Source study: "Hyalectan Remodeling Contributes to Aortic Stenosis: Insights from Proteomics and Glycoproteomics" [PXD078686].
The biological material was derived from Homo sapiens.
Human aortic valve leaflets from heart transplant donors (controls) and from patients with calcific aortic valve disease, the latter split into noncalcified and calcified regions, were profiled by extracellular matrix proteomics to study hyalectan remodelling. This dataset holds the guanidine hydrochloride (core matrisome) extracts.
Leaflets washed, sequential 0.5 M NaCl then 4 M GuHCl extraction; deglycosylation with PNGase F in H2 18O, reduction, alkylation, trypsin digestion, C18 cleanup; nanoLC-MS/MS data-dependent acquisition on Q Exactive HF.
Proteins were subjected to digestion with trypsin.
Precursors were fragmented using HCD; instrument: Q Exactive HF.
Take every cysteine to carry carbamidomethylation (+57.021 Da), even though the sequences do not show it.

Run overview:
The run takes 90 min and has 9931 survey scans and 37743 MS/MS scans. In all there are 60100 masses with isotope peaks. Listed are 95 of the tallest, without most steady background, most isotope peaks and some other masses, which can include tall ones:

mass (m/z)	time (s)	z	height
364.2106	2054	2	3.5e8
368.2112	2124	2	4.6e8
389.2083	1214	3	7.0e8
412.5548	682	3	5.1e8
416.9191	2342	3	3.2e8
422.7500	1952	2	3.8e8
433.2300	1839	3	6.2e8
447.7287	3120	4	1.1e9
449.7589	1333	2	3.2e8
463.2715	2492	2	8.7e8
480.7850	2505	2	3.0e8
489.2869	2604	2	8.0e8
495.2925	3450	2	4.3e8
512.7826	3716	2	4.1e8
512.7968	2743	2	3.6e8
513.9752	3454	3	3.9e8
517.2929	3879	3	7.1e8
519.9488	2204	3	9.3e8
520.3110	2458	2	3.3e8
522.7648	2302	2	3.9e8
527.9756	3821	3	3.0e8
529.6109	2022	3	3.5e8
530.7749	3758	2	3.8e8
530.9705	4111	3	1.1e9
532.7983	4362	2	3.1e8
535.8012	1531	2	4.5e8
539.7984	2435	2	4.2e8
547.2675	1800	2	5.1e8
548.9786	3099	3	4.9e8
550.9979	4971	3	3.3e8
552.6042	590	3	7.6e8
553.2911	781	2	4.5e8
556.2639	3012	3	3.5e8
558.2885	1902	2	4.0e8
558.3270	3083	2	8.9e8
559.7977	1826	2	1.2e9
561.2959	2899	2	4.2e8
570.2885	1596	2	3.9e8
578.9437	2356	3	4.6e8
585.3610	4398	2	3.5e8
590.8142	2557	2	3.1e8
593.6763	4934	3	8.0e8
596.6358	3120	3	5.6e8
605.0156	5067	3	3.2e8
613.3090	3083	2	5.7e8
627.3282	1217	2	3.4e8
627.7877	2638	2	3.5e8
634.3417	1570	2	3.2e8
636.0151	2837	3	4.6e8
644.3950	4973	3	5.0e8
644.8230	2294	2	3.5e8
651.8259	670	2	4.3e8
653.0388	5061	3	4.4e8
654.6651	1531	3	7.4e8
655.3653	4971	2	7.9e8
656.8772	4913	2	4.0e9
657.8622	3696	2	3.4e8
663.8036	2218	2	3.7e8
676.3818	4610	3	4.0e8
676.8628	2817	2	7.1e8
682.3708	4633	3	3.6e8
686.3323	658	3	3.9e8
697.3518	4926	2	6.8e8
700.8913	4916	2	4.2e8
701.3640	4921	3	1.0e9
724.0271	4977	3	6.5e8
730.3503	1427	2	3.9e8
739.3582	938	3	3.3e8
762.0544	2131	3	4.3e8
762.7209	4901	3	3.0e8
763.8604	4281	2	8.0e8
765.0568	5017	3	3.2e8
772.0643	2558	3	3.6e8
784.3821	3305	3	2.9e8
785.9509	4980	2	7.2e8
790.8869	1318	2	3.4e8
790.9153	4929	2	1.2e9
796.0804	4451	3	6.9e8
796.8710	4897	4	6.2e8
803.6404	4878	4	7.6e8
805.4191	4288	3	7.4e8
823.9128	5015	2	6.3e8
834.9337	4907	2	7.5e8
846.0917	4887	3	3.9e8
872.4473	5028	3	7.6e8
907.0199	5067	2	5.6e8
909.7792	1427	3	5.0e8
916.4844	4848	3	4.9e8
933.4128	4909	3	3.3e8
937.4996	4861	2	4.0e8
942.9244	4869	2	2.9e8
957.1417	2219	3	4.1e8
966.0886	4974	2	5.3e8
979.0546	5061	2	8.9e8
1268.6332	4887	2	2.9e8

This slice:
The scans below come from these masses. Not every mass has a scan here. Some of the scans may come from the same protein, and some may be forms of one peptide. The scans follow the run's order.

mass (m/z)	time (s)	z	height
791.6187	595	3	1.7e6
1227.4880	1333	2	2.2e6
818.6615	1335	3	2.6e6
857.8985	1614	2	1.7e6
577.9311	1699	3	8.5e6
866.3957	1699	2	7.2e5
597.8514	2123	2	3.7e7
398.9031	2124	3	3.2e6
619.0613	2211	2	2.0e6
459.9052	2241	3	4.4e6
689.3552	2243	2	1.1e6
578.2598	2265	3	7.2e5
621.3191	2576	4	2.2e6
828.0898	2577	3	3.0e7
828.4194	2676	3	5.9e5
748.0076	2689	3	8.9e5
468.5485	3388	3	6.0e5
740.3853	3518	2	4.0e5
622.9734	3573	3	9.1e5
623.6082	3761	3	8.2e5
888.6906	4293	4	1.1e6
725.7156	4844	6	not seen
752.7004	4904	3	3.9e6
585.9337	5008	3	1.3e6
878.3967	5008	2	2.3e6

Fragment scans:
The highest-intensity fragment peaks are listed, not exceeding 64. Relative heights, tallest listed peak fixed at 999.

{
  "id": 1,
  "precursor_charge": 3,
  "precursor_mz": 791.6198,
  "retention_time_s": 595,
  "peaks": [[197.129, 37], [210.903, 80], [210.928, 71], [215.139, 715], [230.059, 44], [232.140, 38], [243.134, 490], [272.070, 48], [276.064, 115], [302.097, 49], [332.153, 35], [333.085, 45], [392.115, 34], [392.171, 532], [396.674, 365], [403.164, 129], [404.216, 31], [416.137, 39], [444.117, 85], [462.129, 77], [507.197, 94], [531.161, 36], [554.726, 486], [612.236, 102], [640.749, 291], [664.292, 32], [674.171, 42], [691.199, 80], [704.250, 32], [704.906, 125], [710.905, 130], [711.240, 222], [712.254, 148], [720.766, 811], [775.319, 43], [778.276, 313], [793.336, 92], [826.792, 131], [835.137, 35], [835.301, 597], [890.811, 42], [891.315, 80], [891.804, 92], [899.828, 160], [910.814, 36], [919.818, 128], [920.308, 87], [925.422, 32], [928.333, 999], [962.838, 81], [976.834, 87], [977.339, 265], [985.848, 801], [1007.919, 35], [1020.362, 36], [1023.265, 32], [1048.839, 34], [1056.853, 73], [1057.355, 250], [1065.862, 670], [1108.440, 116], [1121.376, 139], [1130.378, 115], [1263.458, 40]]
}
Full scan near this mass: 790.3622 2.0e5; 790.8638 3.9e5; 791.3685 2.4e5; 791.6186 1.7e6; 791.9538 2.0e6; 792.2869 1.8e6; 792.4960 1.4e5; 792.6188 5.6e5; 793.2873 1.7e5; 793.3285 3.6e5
Ranking: {"LECN[+0.9840]GENDCGDNSDERDCGR": "99%"}
Peak labels: 232.140 (y2 +GR) | 392.171 (y3 +C) | 507.197 (y4 +D) | 332.153 (y5^2 +R) | 396.674 (y6^2 +E) | 1108.440 (y9 +NSD) | 554.726 (y9^2) | 612.236 (y10^2 +D) | 640.749 (y11^2 +G) | 720.766 (y12^2 +C) | 778.276 (y13^2 +D) | 835.301 (y14^2 +N) | 899.828 (y15^2 +E) | 928.333 (y16^2 +G) | 985.848 (y17^2 +N[+0.9840]) | 1065.862 (y18^2 +C) | 710.905 (y18^3) | 1130.378 (y19^2 +E) | 243.134 (b2 +LE) | 403.164 (b3 +C) | 704.250 (b6 +N[+0.9840]GE) | 775.319 (y6-NH3) | 1263.458 (y11-NH3) | 712.254 (y12-NH3^2) | 826.792 (y14-NH3^2) | 890.811 (y15-H2O^2) | 891.315 (y15-NH3^2) | 919.818 (y16-NH3^2) | 976.834 (y17-H2O^2) | 977.339 (y17-NH3^2) | 1056.853 (y18-H2O^2) | 1057.355 (y18-NH3^2) | 1121.376 (y19-H2O^2) | 215.139 (a2) | 276.064 (int(CN[+0.9840])) | 302.097 (int(N[+0.9840]GE)) | 333.085 (int(CN[+0.9840]G)) | 462.129 (int(ECN[+0.9840]G)) | 711.240 (y18^3 isotope)

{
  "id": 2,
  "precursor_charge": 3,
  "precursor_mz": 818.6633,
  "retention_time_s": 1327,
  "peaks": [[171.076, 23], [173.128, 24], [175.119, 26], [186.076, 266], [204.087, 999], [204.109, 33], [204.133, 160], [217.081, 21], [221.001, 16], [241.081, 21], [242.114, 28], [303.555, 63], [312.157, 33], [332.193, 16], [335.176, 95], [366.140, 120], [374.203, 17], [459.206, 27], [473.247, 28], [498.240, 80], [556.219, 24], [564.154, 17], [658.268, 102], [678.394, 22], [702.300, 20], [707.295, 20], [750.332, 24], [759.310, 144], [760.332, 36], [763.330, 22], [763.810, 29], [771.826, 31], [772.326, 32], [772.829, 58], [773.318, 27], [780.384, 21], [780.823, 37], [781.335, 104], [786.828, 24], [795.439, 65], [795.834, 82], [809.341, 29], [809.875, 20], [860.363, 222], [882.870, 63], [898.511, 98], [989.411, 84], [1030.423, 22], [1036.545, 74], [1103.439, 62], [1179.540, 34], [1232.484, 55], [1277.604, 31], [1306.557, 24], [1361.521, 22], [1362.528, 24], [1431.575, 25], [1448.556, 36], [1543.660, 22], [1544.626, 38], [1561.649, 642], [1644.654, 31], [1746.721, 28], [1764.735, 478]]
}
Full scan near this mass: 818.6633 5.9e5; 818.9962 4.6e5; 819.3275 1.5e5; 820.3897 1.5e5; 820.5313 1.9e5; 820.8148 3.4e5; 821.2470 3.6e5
Ranking: {"ISEEN[+892.3172]ETTCYMGK": "90%"}
Peak labels: 204.133 (y2 +GK) | 335.176 (y3 +M) | 498.240 (y4 +Y) | 658.268 (y5 +C) | 759.310 (y6 +T) | 860.363 (y7 +T) | 989.411 (y8 +E) | 1103.439 (y9 +N) | 1232.484 (y10 +E) | 1361.521 (y11 +E) | 1448.556 (y12 +S) | 459.206 (b4) | 702.300 (b6 +NE) | 312.157 (b3-H2O) | 556.219 (b5-NH3) | 173.128 (a2) | 186.076 (ox HexNAc-H2O) | 204.087 (ox HexNAc) | 366.140 (ox HexHexNAc) | 781.335 (Y0^2) | 882.870 (Y1^2) | 1561.649 (Y0) | 1764.735 (Y1) | 217.081 (int(SE)) | 1362.528 (y11 isotope)

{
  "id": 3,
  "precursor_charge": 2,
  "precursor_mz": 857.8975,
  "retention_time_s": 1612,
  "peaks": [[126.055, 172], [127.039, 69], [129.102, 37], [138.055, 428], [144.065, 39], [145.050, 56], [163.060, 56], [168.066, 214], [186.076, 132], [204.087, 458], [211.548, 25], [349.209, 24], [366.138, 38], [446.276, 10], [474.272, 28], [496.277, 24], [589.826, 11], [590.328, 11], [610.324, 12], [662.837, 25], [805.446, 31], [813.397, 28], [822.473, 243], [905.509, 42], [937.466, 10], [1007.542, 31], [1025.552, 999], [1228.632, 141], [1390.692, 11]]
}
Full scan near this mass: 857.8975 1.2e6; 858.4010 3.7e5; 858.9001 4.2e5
Ranking: {"VLN[+892.3172]FTTK": "90%"}
Peak labels: 349.209 (y3 +TTK) | 496.277 (y4 +F) | 610.324 (y5 +N) | 474.272 (b4) | 129.102 (y1-H2O) | 446.276 (a4) | 138.055 (ox HexNAc fragment) | 144.065 (ox HexNAc fragment) | 168.066 (ox HexNAc-2H2O) | 186.076 (ox HexNAc-H2O) | 204.087 (ox HexNAc) | 366.138 (ox HexHexNAc) | 822.473 (Y0) | 1025.552 (Y1) | 1228.632 (Y2) | 1390.692 (Y3)

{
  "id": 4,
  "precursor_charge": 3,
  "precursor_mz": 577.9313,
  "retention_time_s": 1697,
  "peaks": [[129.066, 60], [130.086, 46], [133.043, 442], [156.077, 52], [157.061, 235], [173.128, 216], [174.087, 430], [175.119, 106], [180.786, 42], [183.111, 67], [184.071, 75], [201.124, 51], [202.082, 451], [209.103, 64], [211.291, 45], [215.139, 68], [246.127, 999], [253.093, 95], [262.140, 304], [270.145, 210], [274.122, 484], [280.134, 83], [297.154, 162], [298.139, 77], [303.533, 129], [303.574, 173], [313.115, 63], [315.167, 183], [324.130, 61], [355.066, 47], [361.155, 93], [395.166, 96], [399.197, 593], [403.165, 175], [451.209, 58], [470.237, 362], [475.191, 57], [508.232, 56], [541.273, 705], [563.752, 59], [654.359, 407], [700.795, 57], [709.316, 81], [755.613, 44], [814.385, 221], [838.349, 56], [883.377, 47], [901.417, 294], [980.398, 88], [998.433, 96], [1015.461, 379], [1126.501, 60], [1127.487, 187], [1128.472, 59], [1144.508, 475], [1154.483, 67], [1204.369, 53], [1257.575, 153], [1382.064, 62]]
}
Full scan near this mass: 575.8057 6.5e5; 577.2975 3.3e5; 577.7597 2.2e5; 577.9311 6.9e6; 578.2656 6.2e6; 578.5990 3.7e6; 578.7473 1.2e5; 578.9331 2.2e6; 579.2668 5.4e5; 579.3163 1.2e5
Ranking: {"NSLCIENSCIAAHDK": "99%"}
Peak labels: 262.140 (y2 +DK) | 399.197 (y3 +H) | 470.237 (y4 +A) | 541.273 (y5 +A) | 654.359 (y6 +I) | 814.385 (y7 +C) | 901.417 (y8 +S) | 451.209 (y8^2) | 1015.461 (y9 +N) | 508.232 (y9^2) | 1144.508 (y10 +E) | 1257.575 (y11 +I) | 709.316 (y12^2 +C) | 202.082 (b2 +NS) | 315.167 (b3 +L) | 475.191 (b4 +C) | 130.086 (y1-NH3) | 998.433 (y9-NH3) | 1126.501 (y10-H2O) | 1127.487 (y10-NH3) | 563.752 (y10-H2O^2) | 700.795 (y12-NH3^2) | 184.071 (b2-H2O) | 297.154 (b3-H2O) | 298.139 (b3-NH3) | 174.087 (a2) | 173.128 (int(SL-CO)) | 183.111 (int(SL-H2O)) | 201.124 (int(SL)) | 209.103 (int(AH)) | 246.127 (int(LC-CO)) | 253.093 (int(HD)) | 274.122 (int(LC)) | 324.130 (int(AHD)) | 361.155 (int(SLC)) | 395.166 (int(AAHD)) | 403.165 (int(CIE)) | 133.043 (C(cam) immonium)

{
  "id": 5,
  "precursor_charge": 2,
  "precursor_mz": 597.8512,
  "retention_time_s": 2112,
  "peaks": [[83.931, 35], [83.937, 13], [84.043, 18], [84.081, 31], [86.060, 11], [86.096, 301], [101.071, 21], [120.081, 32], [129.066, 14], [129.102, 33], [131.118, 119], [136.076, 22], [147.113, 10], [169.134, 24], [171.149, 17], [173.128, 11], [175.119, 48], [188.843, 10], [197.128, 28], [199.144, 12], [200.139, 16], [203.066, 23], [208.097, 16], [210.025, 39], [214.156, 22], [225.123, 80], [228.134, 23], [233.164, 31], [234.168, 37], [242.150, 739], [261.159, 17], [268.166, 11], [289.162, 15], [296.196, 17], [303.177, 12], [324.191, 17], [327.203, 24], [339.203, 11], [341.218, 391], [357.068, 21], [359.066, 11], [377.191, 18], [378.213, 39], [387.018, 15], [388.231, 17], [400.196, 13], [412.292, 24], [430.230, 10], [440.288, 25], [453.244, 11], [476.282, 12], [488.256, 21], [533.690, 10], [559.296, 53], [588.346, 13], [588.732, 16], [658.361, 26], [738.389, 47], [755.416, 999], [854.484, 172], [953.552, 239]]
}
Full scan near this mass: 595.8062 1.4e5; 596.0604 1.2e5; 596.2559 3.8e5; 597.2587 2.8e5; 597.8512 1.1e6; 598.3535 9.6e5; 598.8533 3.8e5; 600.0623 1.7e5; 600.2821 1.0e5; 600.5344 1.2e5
Ranking: {"LQVVPVAANQR": "99%"}
Peak labels: 175.119 (y1 +R) | 303.177 (y2 +Q) | 488.256 (y4 +AN) | 559.296 (y5 +A) | 658.361 (y6 +V) | 755.416 (y7 +P) | 378.213 (y7^2) | 854.484 (y8 +V) | 953.552 (y9 +V) | 242.150 (b2 +LQ) | 341.218 (b3 +V) | 440.288 (b4 +V) | 400.196 (y3-NH3) | 738.389 (y7-NH3) | 225.123 (b2-NH3) | 324.191 (b3-NH3) | 214.156 (a2) | 412.292 (a4) | 169.134 (int(VP-CO)) | 171.149 (int(VV-CO)) | 197.128 (int(VP)) | 199.144 (int(VV)) | 200.139 (int(QV-CO)) | 228.134 (int(QV)) | 268.166 (int(PVA)) | 296.196 (int(VVP)) | 327.203 (int(QVV)) | 339.203 (int(PVAA)) | 453.244 (int(PVAAN)) | 84.043 (Q-NH3 immonium) | 86.096 (L/I immonium) | 101.071 (Q immonium)

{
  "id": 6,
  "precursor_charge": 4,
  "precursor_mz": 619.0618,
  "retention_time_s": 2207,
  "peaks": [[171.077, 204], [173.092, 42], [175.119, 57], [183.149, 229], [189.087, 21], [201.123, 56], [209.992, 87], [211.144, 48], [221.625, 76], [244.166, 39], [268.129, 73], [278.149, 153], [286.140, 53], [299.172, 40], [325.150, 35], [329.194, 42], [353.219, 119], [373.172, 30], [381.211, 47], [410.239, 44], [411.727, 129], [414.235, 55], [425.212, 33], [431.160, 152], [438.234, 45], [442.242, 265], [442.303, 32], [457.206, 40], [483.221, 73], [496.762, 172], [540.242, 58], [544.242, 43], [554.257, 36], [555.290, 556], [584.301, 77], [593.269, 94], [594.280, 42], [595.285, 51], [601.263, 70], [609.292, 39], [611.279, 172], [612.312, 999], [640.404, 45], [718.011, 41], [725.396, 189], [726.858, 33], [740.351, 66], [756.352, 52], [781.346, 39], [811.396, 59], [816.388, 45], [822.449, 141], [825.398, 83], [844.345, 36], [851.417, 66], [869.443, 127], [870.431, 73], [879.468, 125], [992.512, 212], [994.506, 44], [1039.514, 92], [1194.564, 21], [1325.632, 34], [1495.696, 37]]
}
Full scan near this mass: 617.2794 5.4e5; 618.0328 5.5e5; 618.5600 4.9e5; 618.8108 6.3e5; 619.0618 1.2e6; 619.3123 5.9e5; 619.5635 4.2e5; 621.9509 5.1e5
Ranking: {"GARGPTGKPGP[+15.9949]KGTSGGDGPP[+15.9949]GPPGER": "25%", "something unlisted": "75%"}
Peak labels: 175.119 (y1 +R) | 555.290 (y5) | 278.149 (y5^2) | 612.312 (y6 +G) | 725.396 (b8) | 822.449 (b9 +P) | 411.727 (b9^2) | 879.468 (b10 +G) | 992.512 (b11 +P[+15.9949]) | 496.762 (b11^2) | 595.285 (y6-NH3) | 171.077 (int(GP[+15.9949])) | 189.087 (int(TS)) | 325.150 (int(GPP[+15.9949]G))

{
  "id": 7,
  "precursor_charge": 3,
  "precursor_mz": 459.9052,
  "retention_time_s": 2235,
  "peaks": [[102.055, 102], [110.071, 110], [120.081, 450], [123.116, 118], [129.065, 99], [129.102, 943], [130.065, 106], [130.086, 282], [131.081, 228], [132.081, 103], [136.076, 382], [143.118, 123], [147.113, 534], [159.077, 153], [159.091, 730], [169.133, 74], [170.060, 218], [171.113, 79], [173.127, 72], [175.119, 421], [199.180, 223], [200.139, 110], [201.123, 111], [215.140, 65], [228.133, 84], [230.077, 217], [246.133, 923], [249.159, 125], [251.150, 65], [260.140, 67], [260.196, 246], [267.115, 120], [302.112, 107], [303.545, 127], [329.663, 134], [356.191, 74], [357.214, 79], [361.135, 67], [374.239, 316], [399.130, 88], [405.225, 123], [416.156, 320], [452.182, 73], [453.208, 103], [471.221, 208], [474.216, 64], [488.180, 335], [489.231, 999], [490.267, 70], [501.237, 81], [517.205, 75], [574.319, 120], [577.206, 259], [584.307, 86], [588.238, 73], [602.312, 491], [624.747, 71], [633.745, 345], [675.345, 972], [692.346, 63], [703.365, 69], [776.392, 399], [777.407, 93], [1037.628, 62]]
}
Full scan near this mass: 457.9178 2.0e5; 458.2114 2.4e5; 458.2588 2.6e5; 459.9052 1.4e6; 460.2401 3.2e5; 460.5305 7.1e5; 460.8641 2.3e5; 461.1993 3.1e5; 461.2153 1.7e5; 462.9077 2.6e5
Ranking: {"KSASDLTWDNLK": "99%"}
Peak labels: 147.113 (y1 +K) | 260.196 (y2 +L) | 374.239 (y3 +N) | 675.345 (y5 +WD) | 776.392 (y6 +T) | 489.231 (b5) | 602.312 (b6 +L) | 703.365 (b7 +T) | 129.102 (y1-H2O) | 130.086 (y1-NH3) | 357.214 (y3-NH3) | 329.663 (y5-NH3^2) | 356.191 (b4-H2O) | 471.221 (b5-H2O) | 584.307 (b6-H2O) | 574.319 (a6) | 361.135 (int(SASD)) | 416.156 (int(WDN)) | 517.205 (int(TWDN)) | 159.091 (W immonium)

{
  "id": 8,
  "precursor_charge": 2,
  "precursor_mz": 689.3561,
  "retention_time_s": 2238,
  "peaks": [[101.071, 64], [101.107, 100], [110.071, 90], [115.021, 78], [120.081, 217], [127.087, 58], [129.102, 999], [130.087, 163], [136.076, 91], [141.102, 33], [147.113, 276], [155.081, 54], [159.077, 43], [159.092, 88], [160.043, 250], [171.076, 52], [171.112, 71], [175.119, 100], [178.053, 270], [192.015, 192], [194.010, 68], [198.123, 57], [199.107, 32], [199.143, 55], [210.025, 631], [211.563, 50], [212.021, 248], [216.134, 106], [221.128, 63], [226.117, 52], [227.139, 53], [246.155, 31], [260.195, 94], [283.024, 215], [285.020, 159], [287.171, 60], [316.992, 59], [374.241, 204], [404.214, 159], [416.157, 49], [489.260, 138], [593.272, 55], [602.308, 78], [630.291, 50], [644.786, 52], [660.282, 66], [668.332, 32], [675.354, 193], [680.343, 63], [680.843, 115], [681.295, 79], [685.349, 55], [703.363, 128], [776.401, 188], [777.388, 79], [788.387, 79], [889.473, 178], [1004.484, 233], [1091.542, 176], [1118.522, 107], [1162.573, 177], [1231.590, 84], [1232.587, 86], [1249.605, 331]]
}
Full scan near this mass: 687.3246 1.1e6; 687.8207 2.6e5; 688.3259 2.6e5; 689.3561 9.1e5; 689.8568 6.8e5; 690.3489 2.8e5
Same neutral mass as scan 7, in a different charge state and at about the same time. Shared peaks include that scan's b6, b7, y1, y2, y3, y5 and y6.
Ranking: {"KSASDLTWDNLK": "99%"}
Peak labels: 147.113 (y1 +K) | 260.195 (y2 +L) | 374.241 (y3 +N) | 489.260 (y4 +D) | 675.354 (y5 +W) | 776.401 (y6 +T) | 889.473 (y7 +L) | 1091.542 (y9 +SD) | 1162.573 (y10 +A) | 1249.605 (y11 +S) | 216.134 (b2 +KS) | 287.171 (b3 +A) | 602.308 (b6 +SDL) | 703.363 (b7 +T) | 1004.484 (b9 +WD) | 1118.522 (b10 +N) | 1231.590 (b11 +L) | 129.102 (y1-H2O) | 130.087 (y1-NH3) | 1232.587 (y11-NH3) | 198.123 (b2-H2O) | 199.107 (b2-NH3) | 685.349 (b7-H2O) | 101.107 (a1) | 680.343 (parent-H2O^2) | 680.843 (parent-NH3^2) | 159.077 (int(SA)) | 416.157 (int(WDN)) | 159.092 (W immonium)

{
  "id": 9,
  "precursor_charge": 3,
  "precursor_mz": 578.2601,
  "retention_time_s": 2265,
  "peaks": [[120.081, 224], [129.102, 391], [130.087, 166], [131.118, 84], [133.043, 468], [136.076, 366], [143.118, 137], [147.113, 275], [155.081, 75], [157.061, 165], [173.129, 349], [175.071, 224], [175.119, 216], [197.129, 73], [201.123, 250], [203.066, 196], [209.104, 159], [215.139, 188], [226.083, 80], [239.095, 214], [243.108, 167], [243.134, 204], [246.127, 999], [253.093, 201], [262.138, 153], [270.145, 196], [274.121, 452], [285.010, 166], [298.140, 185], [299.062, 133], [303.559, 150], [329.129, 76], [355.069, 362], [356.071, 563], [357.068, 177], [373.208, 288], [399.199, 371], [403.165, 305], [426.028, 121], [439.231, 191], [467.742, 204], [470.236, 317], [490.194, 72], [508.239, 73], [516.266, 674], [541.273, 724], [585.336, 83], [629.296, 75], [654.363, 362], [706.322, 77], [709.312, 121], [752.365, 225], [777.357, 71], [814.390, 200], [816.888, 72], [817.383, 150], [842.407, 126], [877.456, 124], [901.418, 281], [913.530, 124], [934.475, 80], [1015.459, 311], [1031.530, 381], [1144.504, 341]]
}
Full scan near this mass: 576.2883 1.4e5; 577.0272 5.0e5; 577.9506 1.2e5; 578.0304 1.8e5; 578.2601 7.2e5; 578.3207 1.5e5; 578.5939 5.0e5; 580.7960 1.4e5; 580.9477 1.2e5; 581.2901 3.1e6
Against scan 4, the neutral mass is about 0.99 Da heavier. Recurring here: scan 4's y5, y6, y7, y8, y9, y9^2, y10 and y12^2. Shifted by that mass: that scan's b2 to 203.066.
Ranking: {"N[+0.9840]SLCIENSCIAAHDK": "98%"}
Peak labels: 147.113 (y1 +K) | 262.138 (y2 +D) | 399.199 (y3 +H) | 470.236 (y4 +A) | 541.273 (y5 +A) | 654.363 (y6 +I) | 814.390 (y7 +C) | 901.418 (y8 +S) | 1015.459 (y9 +N) | 508.239 (y9^2) | 1144.504 (y10 +E) | 629.296 (y11^2 +I) | 709.312 (y12^2 +C) | 203.066 (b2 +N[+0.9840]S) | 129.102 (y1-H2O) | 130.087 (y1-NH3) | 298.140 (b3-H2O) | 175.071 (a2) | 403.165 (int(CIE)) | 133.043 (C(cam) immonium)

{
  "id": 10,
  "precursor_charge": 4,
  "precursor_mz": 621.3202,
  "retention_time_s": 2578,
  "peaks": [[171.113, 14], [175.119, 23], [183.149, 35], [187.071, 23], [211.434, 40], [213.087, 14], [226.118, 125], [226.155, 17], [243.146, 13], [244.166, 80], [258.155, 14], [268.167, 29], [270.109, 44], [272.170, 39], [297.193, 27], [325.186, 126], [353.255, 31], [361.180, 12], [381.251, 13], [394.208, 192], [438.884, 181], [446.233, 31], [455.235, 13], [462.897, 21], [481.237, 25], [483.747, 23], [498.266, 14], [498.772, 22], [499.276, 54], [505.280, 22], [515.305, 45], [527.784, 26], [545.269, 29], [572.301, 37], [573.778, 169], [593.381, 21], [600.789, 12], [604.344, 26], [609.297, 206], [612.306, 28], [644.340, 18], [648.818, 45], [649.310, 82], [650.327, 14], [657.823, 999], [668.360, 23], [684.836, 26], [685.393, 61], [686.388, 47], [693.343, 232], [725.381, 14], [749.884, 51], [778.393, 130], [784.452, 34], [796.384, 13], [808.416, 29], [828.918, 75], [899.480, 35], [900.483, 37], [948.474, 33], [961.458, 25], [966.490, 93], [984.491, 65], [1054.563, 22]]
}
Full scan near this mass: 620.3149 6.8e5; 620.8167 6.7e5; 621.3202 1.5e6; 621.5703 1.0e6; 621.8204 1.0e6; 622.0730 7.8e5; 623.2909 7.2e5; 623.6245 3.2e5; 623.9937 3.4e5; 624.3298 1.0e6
Ranking: {"LGPLSAEGTTGLAPAGQTSEESRPR": "99%"}
Peak labels: 175.119 (y1 +R) | 272.170 (y2 +P) | 515.305 (y4 +SR) | 258.155 (y4^2) | 644.340 (y5 +E) | 961.458 (y8 +TSE) | 481.237 (y8^2) | 545.269 (y9^2 +Q) | 573.778 (y10^2 +G) | 609.297 (y11^2 +A) | 657.823 (y12^2 +P) | 438.884 (y12^3) | 693.343 (y13^2 +A) | 749.884 (y14^2 +L) | 778.393 (y15^2 +G) | 828.918 (y16^2 +T) | 171.113 (b2 +LG) | 268.167 (b3 +P) | 381.251 (b4 +L) | 668.360 (b7 +SAE) | 725.381 (b8 +G) | 984.491 (b11 +TTG) | 600.789 (y11-NH3^2) | 648.818 (y12-H2O^2) | 649.310 (y12-NH3^2) | 684.836 (y13-NH3^2) | 808.416 (b9-H2O) | 966.490 (b11-H2O) | 353.255 (a4) | 187.071 (int(EG)) | 226.118 (int(PAG))

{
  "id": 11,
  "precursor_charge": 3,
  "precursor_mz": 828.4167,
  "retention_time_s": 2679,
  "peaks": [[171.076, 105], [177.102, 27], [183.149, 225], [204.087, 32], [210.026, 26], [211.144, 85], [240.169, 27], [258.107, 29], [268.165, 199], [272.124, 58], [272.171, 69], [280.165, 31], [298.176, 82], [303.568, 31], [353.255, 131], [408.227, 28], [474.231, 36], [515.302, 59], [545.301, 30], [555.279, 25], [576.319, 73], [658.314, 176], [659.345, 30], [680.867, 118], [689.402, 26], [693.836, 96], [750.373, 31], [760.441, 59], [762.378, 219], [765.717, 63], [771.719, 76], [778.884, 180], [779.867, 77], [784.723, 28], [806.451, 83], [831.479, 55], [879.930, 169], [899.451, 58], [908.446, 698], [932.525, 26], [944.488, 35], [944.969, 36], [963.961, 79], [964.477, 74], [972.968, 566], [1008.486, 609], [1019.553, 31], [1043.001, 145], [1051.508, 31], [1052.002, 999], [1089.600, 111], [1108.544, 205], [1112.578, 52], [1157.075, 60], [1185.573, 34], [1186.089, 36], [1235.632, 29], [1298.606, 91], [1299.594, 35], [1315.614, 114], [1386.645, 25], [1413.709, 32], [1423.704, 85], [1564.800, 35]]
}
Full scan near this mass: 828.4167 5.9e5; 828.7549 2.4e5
Relative to scan 10, this peptide measures about 0.98 Da heavier. Recurring here: that scan's b3, y2 and y4. Moved by the same mass, divided by the ion's charge: that scan's y12^2 to 658.314, y13^2 to 693.836, y14^2 to 750.373, y15^2 to 778.884.
Ranking: {"LGPLSAEGTTGLAPAGQ[+0.9840]TSEESRPR": "85%", "something unlisted": "15%"}
Peak labels: 272.171 (y2 +PR) | 515.302 (y4 +SR) | 1315.614 (y12) | 658.314 (y12^2) | 1386.645 (y13 +A) | 693.836 (y13^2) | 750.373 (y14^2 +L) | 778.884 (y15^2 +G) | 879.930 (y17^2 +TT) | 908.446 (y18^2 +G) | 972.968 (y19^2 +E) | 1008.486 (y20^2 +A) | 1052.002 (y21^2 +S) | 1108.544 (y22^2 +L) | 1157.075 (y23^2 +P) | 771.719 (y23^3) | 1185.573 (y24^2 +G) | 268.165 (b3 +LGP) | 1298.606 (y12-NH3) | 899.451 (y18-H2O^2) | 963.961 (y19-H2O^2) | 1043.001 (y21-H2O^2) | 240.169 (a3) | 183.149 (int(PL-CO)) | 211.144 (int(PL)) | 258.107 (int(AEG)) | 280.165 (int(PLS-H2O)) | 298.176 (int(PLS)) | 555.279 (int(PLSAEG))

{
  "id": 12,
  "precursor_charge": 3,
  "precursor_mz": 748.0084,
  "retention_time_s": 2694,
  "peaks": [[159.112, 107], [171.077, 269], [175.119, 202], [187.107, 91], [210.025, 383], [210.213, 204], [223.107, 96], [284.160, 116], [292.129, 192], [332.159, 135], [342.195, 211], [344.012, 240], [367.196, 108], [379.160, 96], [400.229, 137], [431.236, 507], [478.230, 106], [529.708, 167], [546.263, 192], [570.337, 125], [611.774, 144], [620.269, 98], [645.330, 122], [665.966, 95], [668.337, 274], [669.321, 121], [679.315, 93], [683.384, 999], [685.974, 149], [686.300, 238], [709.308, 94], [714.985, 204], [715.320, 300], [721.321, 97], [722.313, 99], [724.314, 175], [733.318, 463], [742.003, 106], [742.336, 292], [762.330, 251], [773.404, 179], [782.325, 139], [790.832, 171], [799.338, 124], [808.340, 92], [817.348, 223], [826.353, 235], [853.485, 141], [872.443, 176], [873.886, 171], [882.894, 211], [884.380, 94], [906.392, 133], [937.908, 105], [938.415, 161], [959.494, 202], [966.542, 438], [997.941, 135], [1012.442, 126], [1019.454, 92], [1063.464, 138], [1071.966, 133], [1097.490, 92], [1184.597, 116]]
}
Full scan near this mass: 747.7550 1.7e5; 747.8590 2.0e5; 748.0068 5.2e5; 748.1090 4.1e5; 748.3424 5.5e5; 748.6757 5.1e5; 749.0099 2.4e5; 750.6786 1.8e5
Ranking: {"VSYQLADGGEPQSVQVDGQAR and a calcium ion in place of two protons (+37.947 Da), position not fixed by the fragments": "90%"}
Peak labels: 175.119 (y1 +R) | 431.236 (y4 +GQA) | 546.263 (y5 +D) | 645.330 (y6 +V) | 872.443 (y8 +VQ) | 959.494 (y9 +S) | 1184.597 (y11 +PQ) | 733.318 (y14^2 +GGE[+37.9469]) | 790.832 (y15^2 +D) | 826.353 (y16^2 +A) | 882.894 (y17^2 +L) | 685.974 (y19^3 +YQ) | 1071.966 (y20^2 +S) | 714.985 (y20^3) | 187.107 (b2 +VS) | 478.230 (b4 +YQ) | 724.314 (y14-H2O^2) | 782.325 (y15-NH3^2) | 817.348 (y16-H2O^2) | 873.886 (y17-H2O^2) | 937.908 (y18-H2O^2) | 938.415 (y18-NH3^2) | 1019.454 (y19-H2O^2) | 1063.464 (y20-NH3^2) | 332.159 (b3-H2O) | 159.112 (a2) | 742.003 (parent-H2O^3) | 742.336 (parent-NH3^3) | 292.129 (int(YQ)) | 379.160 (int(SYQ)) | 715.320 (y20^3 isotope)

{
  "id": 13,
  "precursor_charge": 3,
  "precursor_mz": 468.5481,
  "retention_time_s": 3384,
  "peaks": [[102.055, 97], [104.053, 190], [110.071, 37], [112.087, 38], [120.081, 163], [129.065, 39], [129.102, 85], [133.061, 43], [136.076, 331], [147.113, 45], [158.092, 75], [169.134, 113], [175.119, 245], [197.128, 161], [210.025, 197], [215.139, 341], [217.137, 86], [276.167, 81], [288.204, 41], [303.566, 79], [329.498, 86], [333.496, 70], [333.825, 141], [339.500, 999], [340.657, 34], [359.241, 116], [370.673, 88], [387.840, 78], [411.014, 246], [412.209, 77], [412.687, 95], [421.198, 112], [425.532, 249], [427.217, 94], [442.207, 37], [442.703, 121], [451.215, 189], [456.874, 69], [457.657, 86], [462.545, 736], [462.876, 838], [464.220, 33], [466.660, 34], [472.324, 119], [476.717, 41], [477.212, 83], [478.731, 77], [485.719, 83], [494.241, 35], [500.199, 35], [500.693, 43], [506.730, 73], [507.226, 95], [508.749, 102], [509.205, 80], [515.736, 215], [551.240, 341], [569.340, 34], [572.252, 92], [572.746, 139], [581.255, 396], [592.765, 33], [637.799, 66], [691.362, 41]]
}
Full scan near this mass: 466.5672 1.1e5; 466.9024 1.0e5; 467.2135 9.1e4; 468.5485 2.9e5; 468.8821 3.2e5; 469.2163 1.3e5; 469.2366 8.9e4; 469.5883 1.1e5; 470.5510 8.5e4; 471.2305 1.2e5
Ranking: {"EIMENYNIALR + a calcium ion in place of two protons (+37.947 Da) (site open)": "90%"}
Peak labels: 175.119 (y1 +R) | 288.204 (y2 +L) | 359.241 (y3 +A) | 472.324 (y4 +I) | 515.736 (y8^2) | 581.255 (y9^2 +M) | 387.840 (y9^3) | 637.799 (y10^2 +I) | 425.532 (y10^3) | 158.092 (y1-NH3) | 569.340 (y5-NH3) | 506.730 (y8-H2O^2) | 507.226 (y8-NH3^2) | 572.252 (y9-H2O^2) | 572.746 (y9-NH3^2) | 102.055 (a1) | 215.139 (a2) | 462.545 (parent-H2O^3) | 462.876 (parent-NH3^3) | 104.053 (M immonium) | 112.087 (R-NH3 immonium) | 136.076 (Y immonium)

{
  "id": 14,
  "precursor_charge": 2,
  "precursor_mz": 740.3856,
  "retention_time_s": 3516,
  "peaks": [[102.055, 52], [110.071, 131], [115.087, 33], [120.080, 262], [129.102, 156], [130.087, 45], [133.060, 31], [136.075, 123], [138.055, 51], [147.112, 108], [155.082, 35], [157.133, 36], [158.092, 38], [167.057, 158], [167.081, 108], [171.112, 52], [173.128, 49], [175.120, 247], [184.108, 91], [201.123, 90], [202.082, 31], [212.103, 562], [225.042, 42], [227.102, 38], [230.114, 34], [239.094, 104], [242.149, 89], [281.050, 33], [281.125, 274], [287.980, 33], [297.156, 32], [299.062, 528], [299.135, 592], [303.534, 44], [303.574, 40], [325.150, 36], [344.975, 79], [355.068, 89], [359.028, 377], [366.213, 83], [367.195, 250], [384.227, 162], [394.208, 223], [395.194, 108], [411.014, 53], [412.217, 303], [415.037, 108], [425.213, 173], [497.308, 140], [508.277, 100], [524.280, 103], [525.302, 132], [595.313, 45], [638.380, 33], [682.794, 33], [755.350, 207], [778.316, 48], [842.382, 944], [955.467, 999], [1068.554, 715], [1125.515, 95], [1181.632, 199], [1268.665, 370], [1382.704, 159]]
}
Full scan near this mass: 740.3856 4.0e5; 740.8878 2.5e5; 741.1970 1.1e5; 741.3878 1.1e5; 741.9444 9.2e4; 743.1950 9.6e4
Ranking: {"PNSLLISCAVSYR": "99%"}
Peak labels: 175.120 (y1 +R) | 425.213 (y3 +SY) | 524.280 (y4 +V) | 595.313 (y5 +A) | 755.350 (y6 +C) | 842.382 (y7 +S) | 955.467 (y8 +I) | 1068.554 (y9 +L) | 1181.632 (y10 +L) | 1268.665 (y11 +S) | 1382.704 (y12 +N) | 212.103 (b2 +PN) | 299.135 (b3 +S) | 412.217 (b4 +L) | 525.302 (b5 +L) | 638.380 (b6 +I) | 158.092 (y1-NH3) | 281.125 (b3-H2O) | 394.208 (b4-H2O) | 395.194 (b4-NH3) | 508.277 (b5-NH3) | 184.108 (a2) | 384.227 (a4) | 497.308 (a5) | 171.112 (int(AV)) | 173.128 (int(SL-CO)) | 201.123 (int(SL)) | 202.082 (int(NS)) | 136.075 (Y immonium)

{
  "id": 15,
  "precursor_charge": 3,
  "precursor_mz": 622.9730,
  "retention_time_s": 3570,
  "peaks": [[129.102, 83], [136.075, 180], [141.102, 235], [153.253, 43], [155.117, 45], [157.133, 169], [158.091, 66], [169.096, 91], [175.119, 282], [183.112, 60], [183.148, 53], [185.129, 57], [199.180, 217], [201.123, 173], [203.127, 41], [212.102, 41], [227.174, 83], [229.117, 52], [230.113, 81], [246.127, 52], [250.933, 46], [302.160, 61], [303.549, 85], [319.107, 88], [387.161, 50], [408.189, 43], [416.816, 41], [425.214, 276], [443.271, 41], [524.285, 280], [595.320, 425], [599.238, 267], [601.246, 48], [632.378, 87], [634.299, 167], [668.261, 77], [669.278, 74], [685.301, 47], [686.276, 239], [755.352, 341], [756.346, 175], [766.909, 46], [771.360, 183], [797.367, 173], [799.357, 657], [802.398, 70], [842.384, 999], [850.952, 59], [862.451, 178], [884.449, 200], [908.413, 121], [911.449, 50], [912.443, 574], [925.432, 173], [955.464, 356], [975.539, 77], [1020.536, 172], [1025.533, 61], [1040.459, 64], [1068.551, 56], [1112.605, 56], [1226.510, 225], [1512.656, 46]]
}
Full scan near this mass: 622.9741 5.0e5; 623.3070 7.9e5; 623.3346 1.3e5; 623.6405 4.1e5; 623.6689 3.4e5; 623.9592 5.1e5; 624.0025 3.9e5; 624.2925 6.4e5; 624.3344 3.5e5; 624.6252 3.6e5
Against scan 14, this peptide measures about 387.14 Da heavier. Shared peaks include that scan's y1, y3, y4, y5, y6, y7, y8 and y9. Moved by the same mass: that scan's b2 to 599.238 (b5 here), b3 to 686.276 (b6 here), b4 to 799.357 (b7 here), b5 to 912.443 (b8 here), b6 to 1025.533 (b9 here).
Ranking: {"DRDPN[+0.9840]SLLISCAVSYR": "98%"}
Peak labels: 175.119 (y1 +R) | 425.214 (y3 +SY) | 524.285 (y4 +V) | 595.320 (y5 +A) | 755.352 (y6 +C) | 842.384 (y7 +S) | 955.464 (y8 +I) | 1068.551 (y9 +L) | 387.161 (b3 +DRD) | 599.238 (b5 +PN[+0.9840]) | 686.276 (b6 +S) | 799.357 (b7 +L) | 912.443 (b8 +L) | 1025.533 (b9 +I) | 158.091 (y1-NH3) | 408.189 (y3-NH3) | 668.261 (b6-H2O) | 771.360 (a7) | 884.449 (a8) | 183.112 (int(SL-H2O)) | 199.180 (int(LL-CO)) | 201.123 (int(SL)) | 227.174 (int(LL)) | 319.107 (int(SCA)) | 136.075 (Y immonium)

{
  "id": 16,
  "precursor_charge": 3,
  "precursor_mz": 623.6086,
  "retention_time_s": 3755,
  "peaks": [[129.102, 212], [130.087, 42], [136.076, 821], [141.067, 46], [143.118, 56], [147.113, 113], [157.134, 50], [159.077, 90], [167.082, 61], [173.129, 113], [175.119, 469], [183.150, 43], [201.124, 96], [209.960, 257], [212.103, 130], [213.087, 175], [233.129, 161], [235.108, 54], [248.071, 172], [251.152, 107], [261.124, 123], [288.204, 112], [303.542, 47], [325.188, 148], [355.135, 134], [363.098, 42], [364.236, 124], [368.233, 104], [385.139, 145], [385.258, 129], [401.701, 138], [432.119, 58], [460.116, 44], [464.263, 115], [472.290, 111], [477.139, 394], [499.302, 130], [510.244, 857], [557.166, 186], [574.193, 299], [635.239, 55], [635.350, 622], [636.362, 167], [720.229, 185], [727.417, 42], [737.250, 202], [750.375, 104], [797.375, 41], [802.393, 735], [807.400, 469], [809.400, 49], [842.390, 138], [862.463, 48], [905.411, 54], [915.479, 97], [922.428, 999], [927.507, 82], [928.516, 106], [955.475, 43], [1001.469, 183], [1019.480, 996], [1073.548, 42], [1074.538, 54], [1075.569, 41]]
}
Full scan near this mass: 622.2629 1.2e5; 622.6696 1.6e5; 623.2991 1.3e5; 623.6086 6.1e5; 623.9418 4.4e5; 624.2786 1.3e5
Ranking: {"SCDNPYIPN[+0.9840]GDYSPLR": "40%", "something unlisted": "60%"}
Peak labels: 175.119 (y1 +R) | 288.204 (y2 +L) | 385.258 (y3 +P) | 472.290 (y4 +S) | 635.350 (y5 +Y) | 750.375 (y6 +D) | 807.400 (y7 +G) | 922.428 (y8 +N[+0.9840]) | 1019.480 (y9 +P) | 510.244 (y9^2) | 248.071 (b2 +SC) | 363.098 (b3 +D) | 477.139 (b4 +N) | 574.193 (b5 +P) | 737.250 (b6 +Y) | 368.233 (y3-NH3) | 905.411 (y8-NH3) | 1001.469 (y9-H2O) | 460.116 (b4-NH3) | 557.166 (b5-NH3) | 720.229 (b6-NH3) | 212.103 (int(NP)) | 213.087 (int(PN[+0.9840])) | 233.129 (int(PY-CO)) | 261.124 (int(PY)) | 136.076 (Y immonium)

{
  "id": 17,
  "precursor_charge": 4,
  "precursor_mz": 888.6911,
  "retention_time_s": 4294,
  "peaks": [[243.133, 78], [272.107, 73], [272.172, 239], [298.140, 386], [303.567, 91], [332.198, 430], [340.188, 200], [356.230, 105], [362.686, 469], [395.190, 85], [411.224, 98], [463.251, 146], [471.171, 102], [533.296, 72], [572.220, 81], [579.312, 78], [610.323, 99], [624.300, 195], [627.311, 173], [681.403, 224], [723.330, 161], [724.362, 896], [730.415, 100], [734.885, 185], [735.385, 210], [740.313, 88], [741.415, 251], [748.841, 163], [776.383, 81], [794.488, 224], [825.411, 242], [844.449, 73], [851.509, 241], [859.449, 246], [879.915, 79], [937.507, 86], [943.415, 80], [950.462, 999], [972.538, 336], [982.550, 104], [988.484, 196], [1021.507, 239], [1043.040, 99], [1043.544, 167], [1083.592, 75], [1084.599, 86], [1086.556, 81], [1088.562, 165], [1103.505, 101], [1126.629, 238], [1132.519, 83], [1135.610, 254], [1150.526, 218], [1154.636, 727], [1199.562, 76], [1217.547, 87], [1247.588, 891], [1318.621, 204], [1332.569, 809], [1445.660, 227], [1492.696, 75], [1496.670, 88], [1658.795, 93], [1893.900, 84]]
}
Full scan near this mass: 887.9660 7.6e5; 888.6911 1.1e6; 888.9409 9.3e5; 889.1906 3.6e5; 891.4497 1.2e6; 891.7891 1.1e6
Ranking: {"RLGPVSALGMTAPEEDTPAPELAPEAPEPPEEPR isolated at M+1": "90%"}
Peak labels: 272.172 (y2 +PR) | 627.311 (y5 +PEE) | 724.362 (y6 +P) | 362.686 (y6^2) | 950.462 (y8 +PE) | 1021.507 (y9 +A) | 1150.526 (y10 +E) | 1247.588 (y11 +P) | 624.300 (y11^2) | 1318.621 (y12 +A) | 681.403 (b7) | 794.488 (b8 +L) | 851.509 (b9 +G) | 982.550 (b10 +M) | 1083.592 (b11 +T) | 1154.636 (b12 +A) | 1132.519 (y10-H2O) | 332.198 (b7-H2O^2) | 533.296 (b11-H2O^2) | 243.133 (int(EL)) | 298.140 (int(APE)) | 340.188 (int(PEL)) | 395.190 (int(PAPE)) | 411.224 (int(APEL)) | 471.171 (int(PEED)) | 572.220 (int(PEEDT)) | 579.312 (int(PAPELA)) | 1084.599 (b11 isotope)

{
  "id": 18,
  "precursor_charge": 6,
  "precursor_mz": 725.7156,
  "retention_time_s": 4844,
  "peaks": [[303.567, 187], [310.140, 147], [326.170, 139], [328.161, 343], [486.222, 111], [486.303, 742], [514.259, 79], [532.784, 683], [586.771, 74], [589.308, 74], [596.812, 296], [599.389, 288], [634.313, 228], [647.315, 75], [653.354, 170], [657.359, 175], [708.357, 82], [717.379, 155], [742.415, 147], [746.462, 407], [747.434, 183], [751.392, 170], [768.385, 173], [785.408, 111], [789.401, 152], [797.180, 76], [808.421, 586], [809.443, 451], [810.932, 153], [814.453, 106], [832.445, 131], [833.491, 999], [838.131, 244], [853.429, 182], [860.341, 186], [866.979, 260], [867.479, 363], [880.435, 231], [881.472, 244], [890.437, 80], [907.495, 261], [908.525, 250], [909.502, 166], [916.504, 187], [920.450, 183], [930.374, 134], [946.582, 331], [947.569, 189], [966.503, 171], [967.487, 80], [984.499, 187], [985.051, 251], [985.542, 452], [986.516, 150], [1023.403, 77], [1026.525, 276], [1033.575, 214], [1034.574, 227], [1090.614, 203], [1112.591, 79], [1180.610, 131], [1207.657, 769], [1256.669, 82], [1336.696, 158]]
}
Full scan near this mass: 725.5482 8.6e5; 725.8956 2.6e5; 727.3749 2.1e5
Ranking: {"NNVVSVNKEPVAEPDIMATN[+0.9840]GVVHVITNVLQPPANRPQER isolated at M+2": "80%", "something unlisted": "20%"}
Peak labels: 532.784 (y9^2) | 596.812 (y10^2 +Q) | 653.354 (y11^2 +L) | 866.979 (y15^2) | 916.504 (y16^2 +V) | 985.051 (y17^2 +H) | 1034.574 (y18^2 +V) | 881.472 (y24^3) | 1207.657 (y33^3) | 328.161 (b3 +NNV) | 514.259 (b5 +VS) | 984.499 (b9) | 1180.610 (b11 +PV) | 853.429 (b16^2) | 751.392 (y13-NH3^2) | 907.495 (y16-H2O^2) | 966.503 (b9-H2O) | 967.487 (b9-NH3) | 326.170 (int(EPV)) | 867.479 (y15^2 isotope)

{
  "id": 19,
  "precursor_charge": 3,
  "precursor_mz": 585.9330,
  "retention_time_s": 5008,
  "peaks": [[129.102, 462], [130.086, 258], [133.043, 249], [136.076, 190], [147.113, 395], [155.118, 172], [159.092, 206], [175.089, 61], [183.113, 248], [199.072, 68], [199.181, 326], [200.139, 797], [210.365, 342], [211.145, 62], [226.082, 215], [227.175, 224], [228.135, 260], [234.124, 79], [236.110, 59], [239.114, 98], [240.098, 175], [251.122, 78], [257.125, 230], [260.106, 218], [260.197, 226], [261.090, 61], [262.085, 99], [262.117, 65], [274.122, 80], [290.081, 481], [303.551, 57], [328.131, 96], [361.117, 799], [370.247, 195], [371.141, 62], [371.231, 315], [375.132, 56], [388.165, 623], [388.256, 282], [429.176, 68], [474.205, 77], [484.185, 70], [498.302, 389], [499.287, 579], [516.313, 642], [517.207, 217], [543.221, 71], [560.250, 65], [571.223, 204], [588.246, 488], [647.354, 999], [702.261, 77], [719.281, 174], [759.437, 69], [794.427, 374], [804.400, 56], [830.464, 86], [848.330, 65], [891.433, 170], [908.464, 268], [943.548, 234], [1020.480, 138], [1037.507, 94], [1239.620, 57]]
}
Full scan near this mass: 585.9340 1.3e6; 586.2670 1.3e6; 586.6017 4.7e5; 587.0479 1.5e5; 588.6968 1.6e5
Ranking: {"NLCEAMENFMQQLK": "99%"}
Peak labels: 147.113 (y1 +K) | 260.197 (y2 +L) | 388.256 (y3 +Q) | 516.313 (y4 +Q) | 647.354 (y5 +M) | 794.427 (y6 +F) | 908.464 (y7 +N) | 1037.507 (y8 +E) | 228.135 (b2 +NL) | 388.165 (b3 +C) | 517.207 (b4 +E) | 588.246 (b5 +A) | 719.281 (b6 +M) | 848.330 (b7 +E) | 129.102 (y1-H2O) | 130.086 (y1-NH3) | 370.247 (y3-H2O) | 371.231 (y3-NH3) | 498.302 (y4-H2O) | 499.287 (y4-NH3) | 891.433 (y7-NH3) | 1020.480 (y8-NH3) | 371.141 (b3-NH3) | 571.223 (b5-NH3) | 702.261 (b6-NH3) | 200.139 (a2) | 560.250 (a5) | 234.124 (int(NF-CO)) | 257.125 (int(QQ)) | 260.106 (int(MQ)) | 261.090 (int(ME)) | 262.085 (int(CE-CO)) | 262.117 (int(NF)) | 274.122 (int(LC)) | 290.081 (int(CE)) | 361.117 (int(CEA)) | 375.132 (int(MEN)) | 474.205 (int(LCEA)) | 133.043 (C(cam) immonium)

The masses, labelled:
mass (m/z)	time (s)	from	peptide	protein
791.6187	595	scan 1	LECN[+0.9840]GENDCGDNSDERDCGR	C6
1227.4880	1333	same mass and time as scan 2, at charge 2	ISEEN[+892.3172]ETTCYMGK	CFH
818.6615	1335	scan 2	ISEEN[+892.3172]ETTCYMGK	CFH
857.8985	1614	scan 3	VLN[+892.3172]FTTK	C6
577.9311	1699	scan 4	NSLCIENSCIAAHDK	TGFBI
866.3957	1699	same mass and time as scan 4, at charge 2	NSLCIENSCIAAHDK	TGFBI
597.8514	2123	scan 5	LQVVPVAANQR	TNXB
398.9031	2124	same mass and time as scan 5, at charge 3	LQVVPVAANQR	TNXB
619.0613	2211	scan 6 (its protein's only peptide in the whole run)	GARGPTGKPGP[+15.9949]KGTSGGDGPP[+15.9949]GPPGER (only a guess)	COL11A1, if the peptide is right (rests on one peptide)
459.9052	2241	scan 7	KSASDLTWDNLK	TF
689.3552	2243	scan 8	KSASDLTWDNLK	TF
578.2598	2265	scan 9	N[+0.9840]SLCIENSCIAAHDK	TGFBI
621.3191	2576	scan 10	LGPLSAEGTTGLAPAGQTSEESRPR	TNXB (or a close relative)
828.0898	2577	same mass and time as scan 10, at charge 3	LGPLSAEGTTGLAPAGQTSEESRPR	TNXB (or a close relative)
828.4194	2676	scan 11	LGPLSAEGTTGLAPAGQ[+0.9840]TSEESRPR	TNXB (or a close relative)
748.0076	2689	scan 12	VSYQLADGGEPQSVQVDGQAR plus a calcium ion in place of two protons (+37.947 Da), site not determined	TNXB
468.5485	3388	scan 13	EIMENYNIALR with a calcium ion in place of two protons (+37.947 Da); the site is not settled	CFH (or a close relative)
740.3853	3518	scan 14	PNSLLISCAVSYR	TNXB
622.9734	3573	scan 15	DRDPN[+0.9840]SLLISCAVSYR	TNXB
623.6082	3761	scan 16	SCDNPYIPN[+0.9840]GDYSPLR (only a guess)	CFH, if the peptide is right
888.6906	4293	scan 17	RLGPVSALGMTAPEEDTPAPELAPEAPEPPEEPR isolated at M+1	TNXB
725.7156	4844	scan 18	NNVVSVNKEPVAEPDIMATN[+0.9840]GVVHVITNVLQPPANRPQER isolated at M+2 (uncertain)	TGFBI, if the peptide is right
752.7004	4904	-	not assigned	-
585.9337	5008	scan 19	NLCEAMENFMQQLK	C4BPB
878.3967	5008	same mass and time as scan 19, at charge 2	NLCEAMENFMQQLK	C4BPB

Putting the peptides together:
- Scans 1 and 3: 2 peptides of Complement component C6 (C6, P13671). These scans cover residues 156-175 and 322-328 of its 934 residues.
- Scans 2 and 13: 2 peptides of Complement factor H (CFH, P08603). These scans cover residues 907-919 and 1172-1182 of its 1231 residues. 1 of the peptides could also come from a close relative. Scan 16 may belong here too.
- Scans 5, 10, 11, 12, 14, 15 and 17: 6 peptides of Tenascin-X (TNXB, P22105). These scans cover residues 3396-3406, 3525-3558, 3633-3657, 3788-3808 and 4172-4187 of its 4244 residues. 1 of the peptides could also come from a close relative.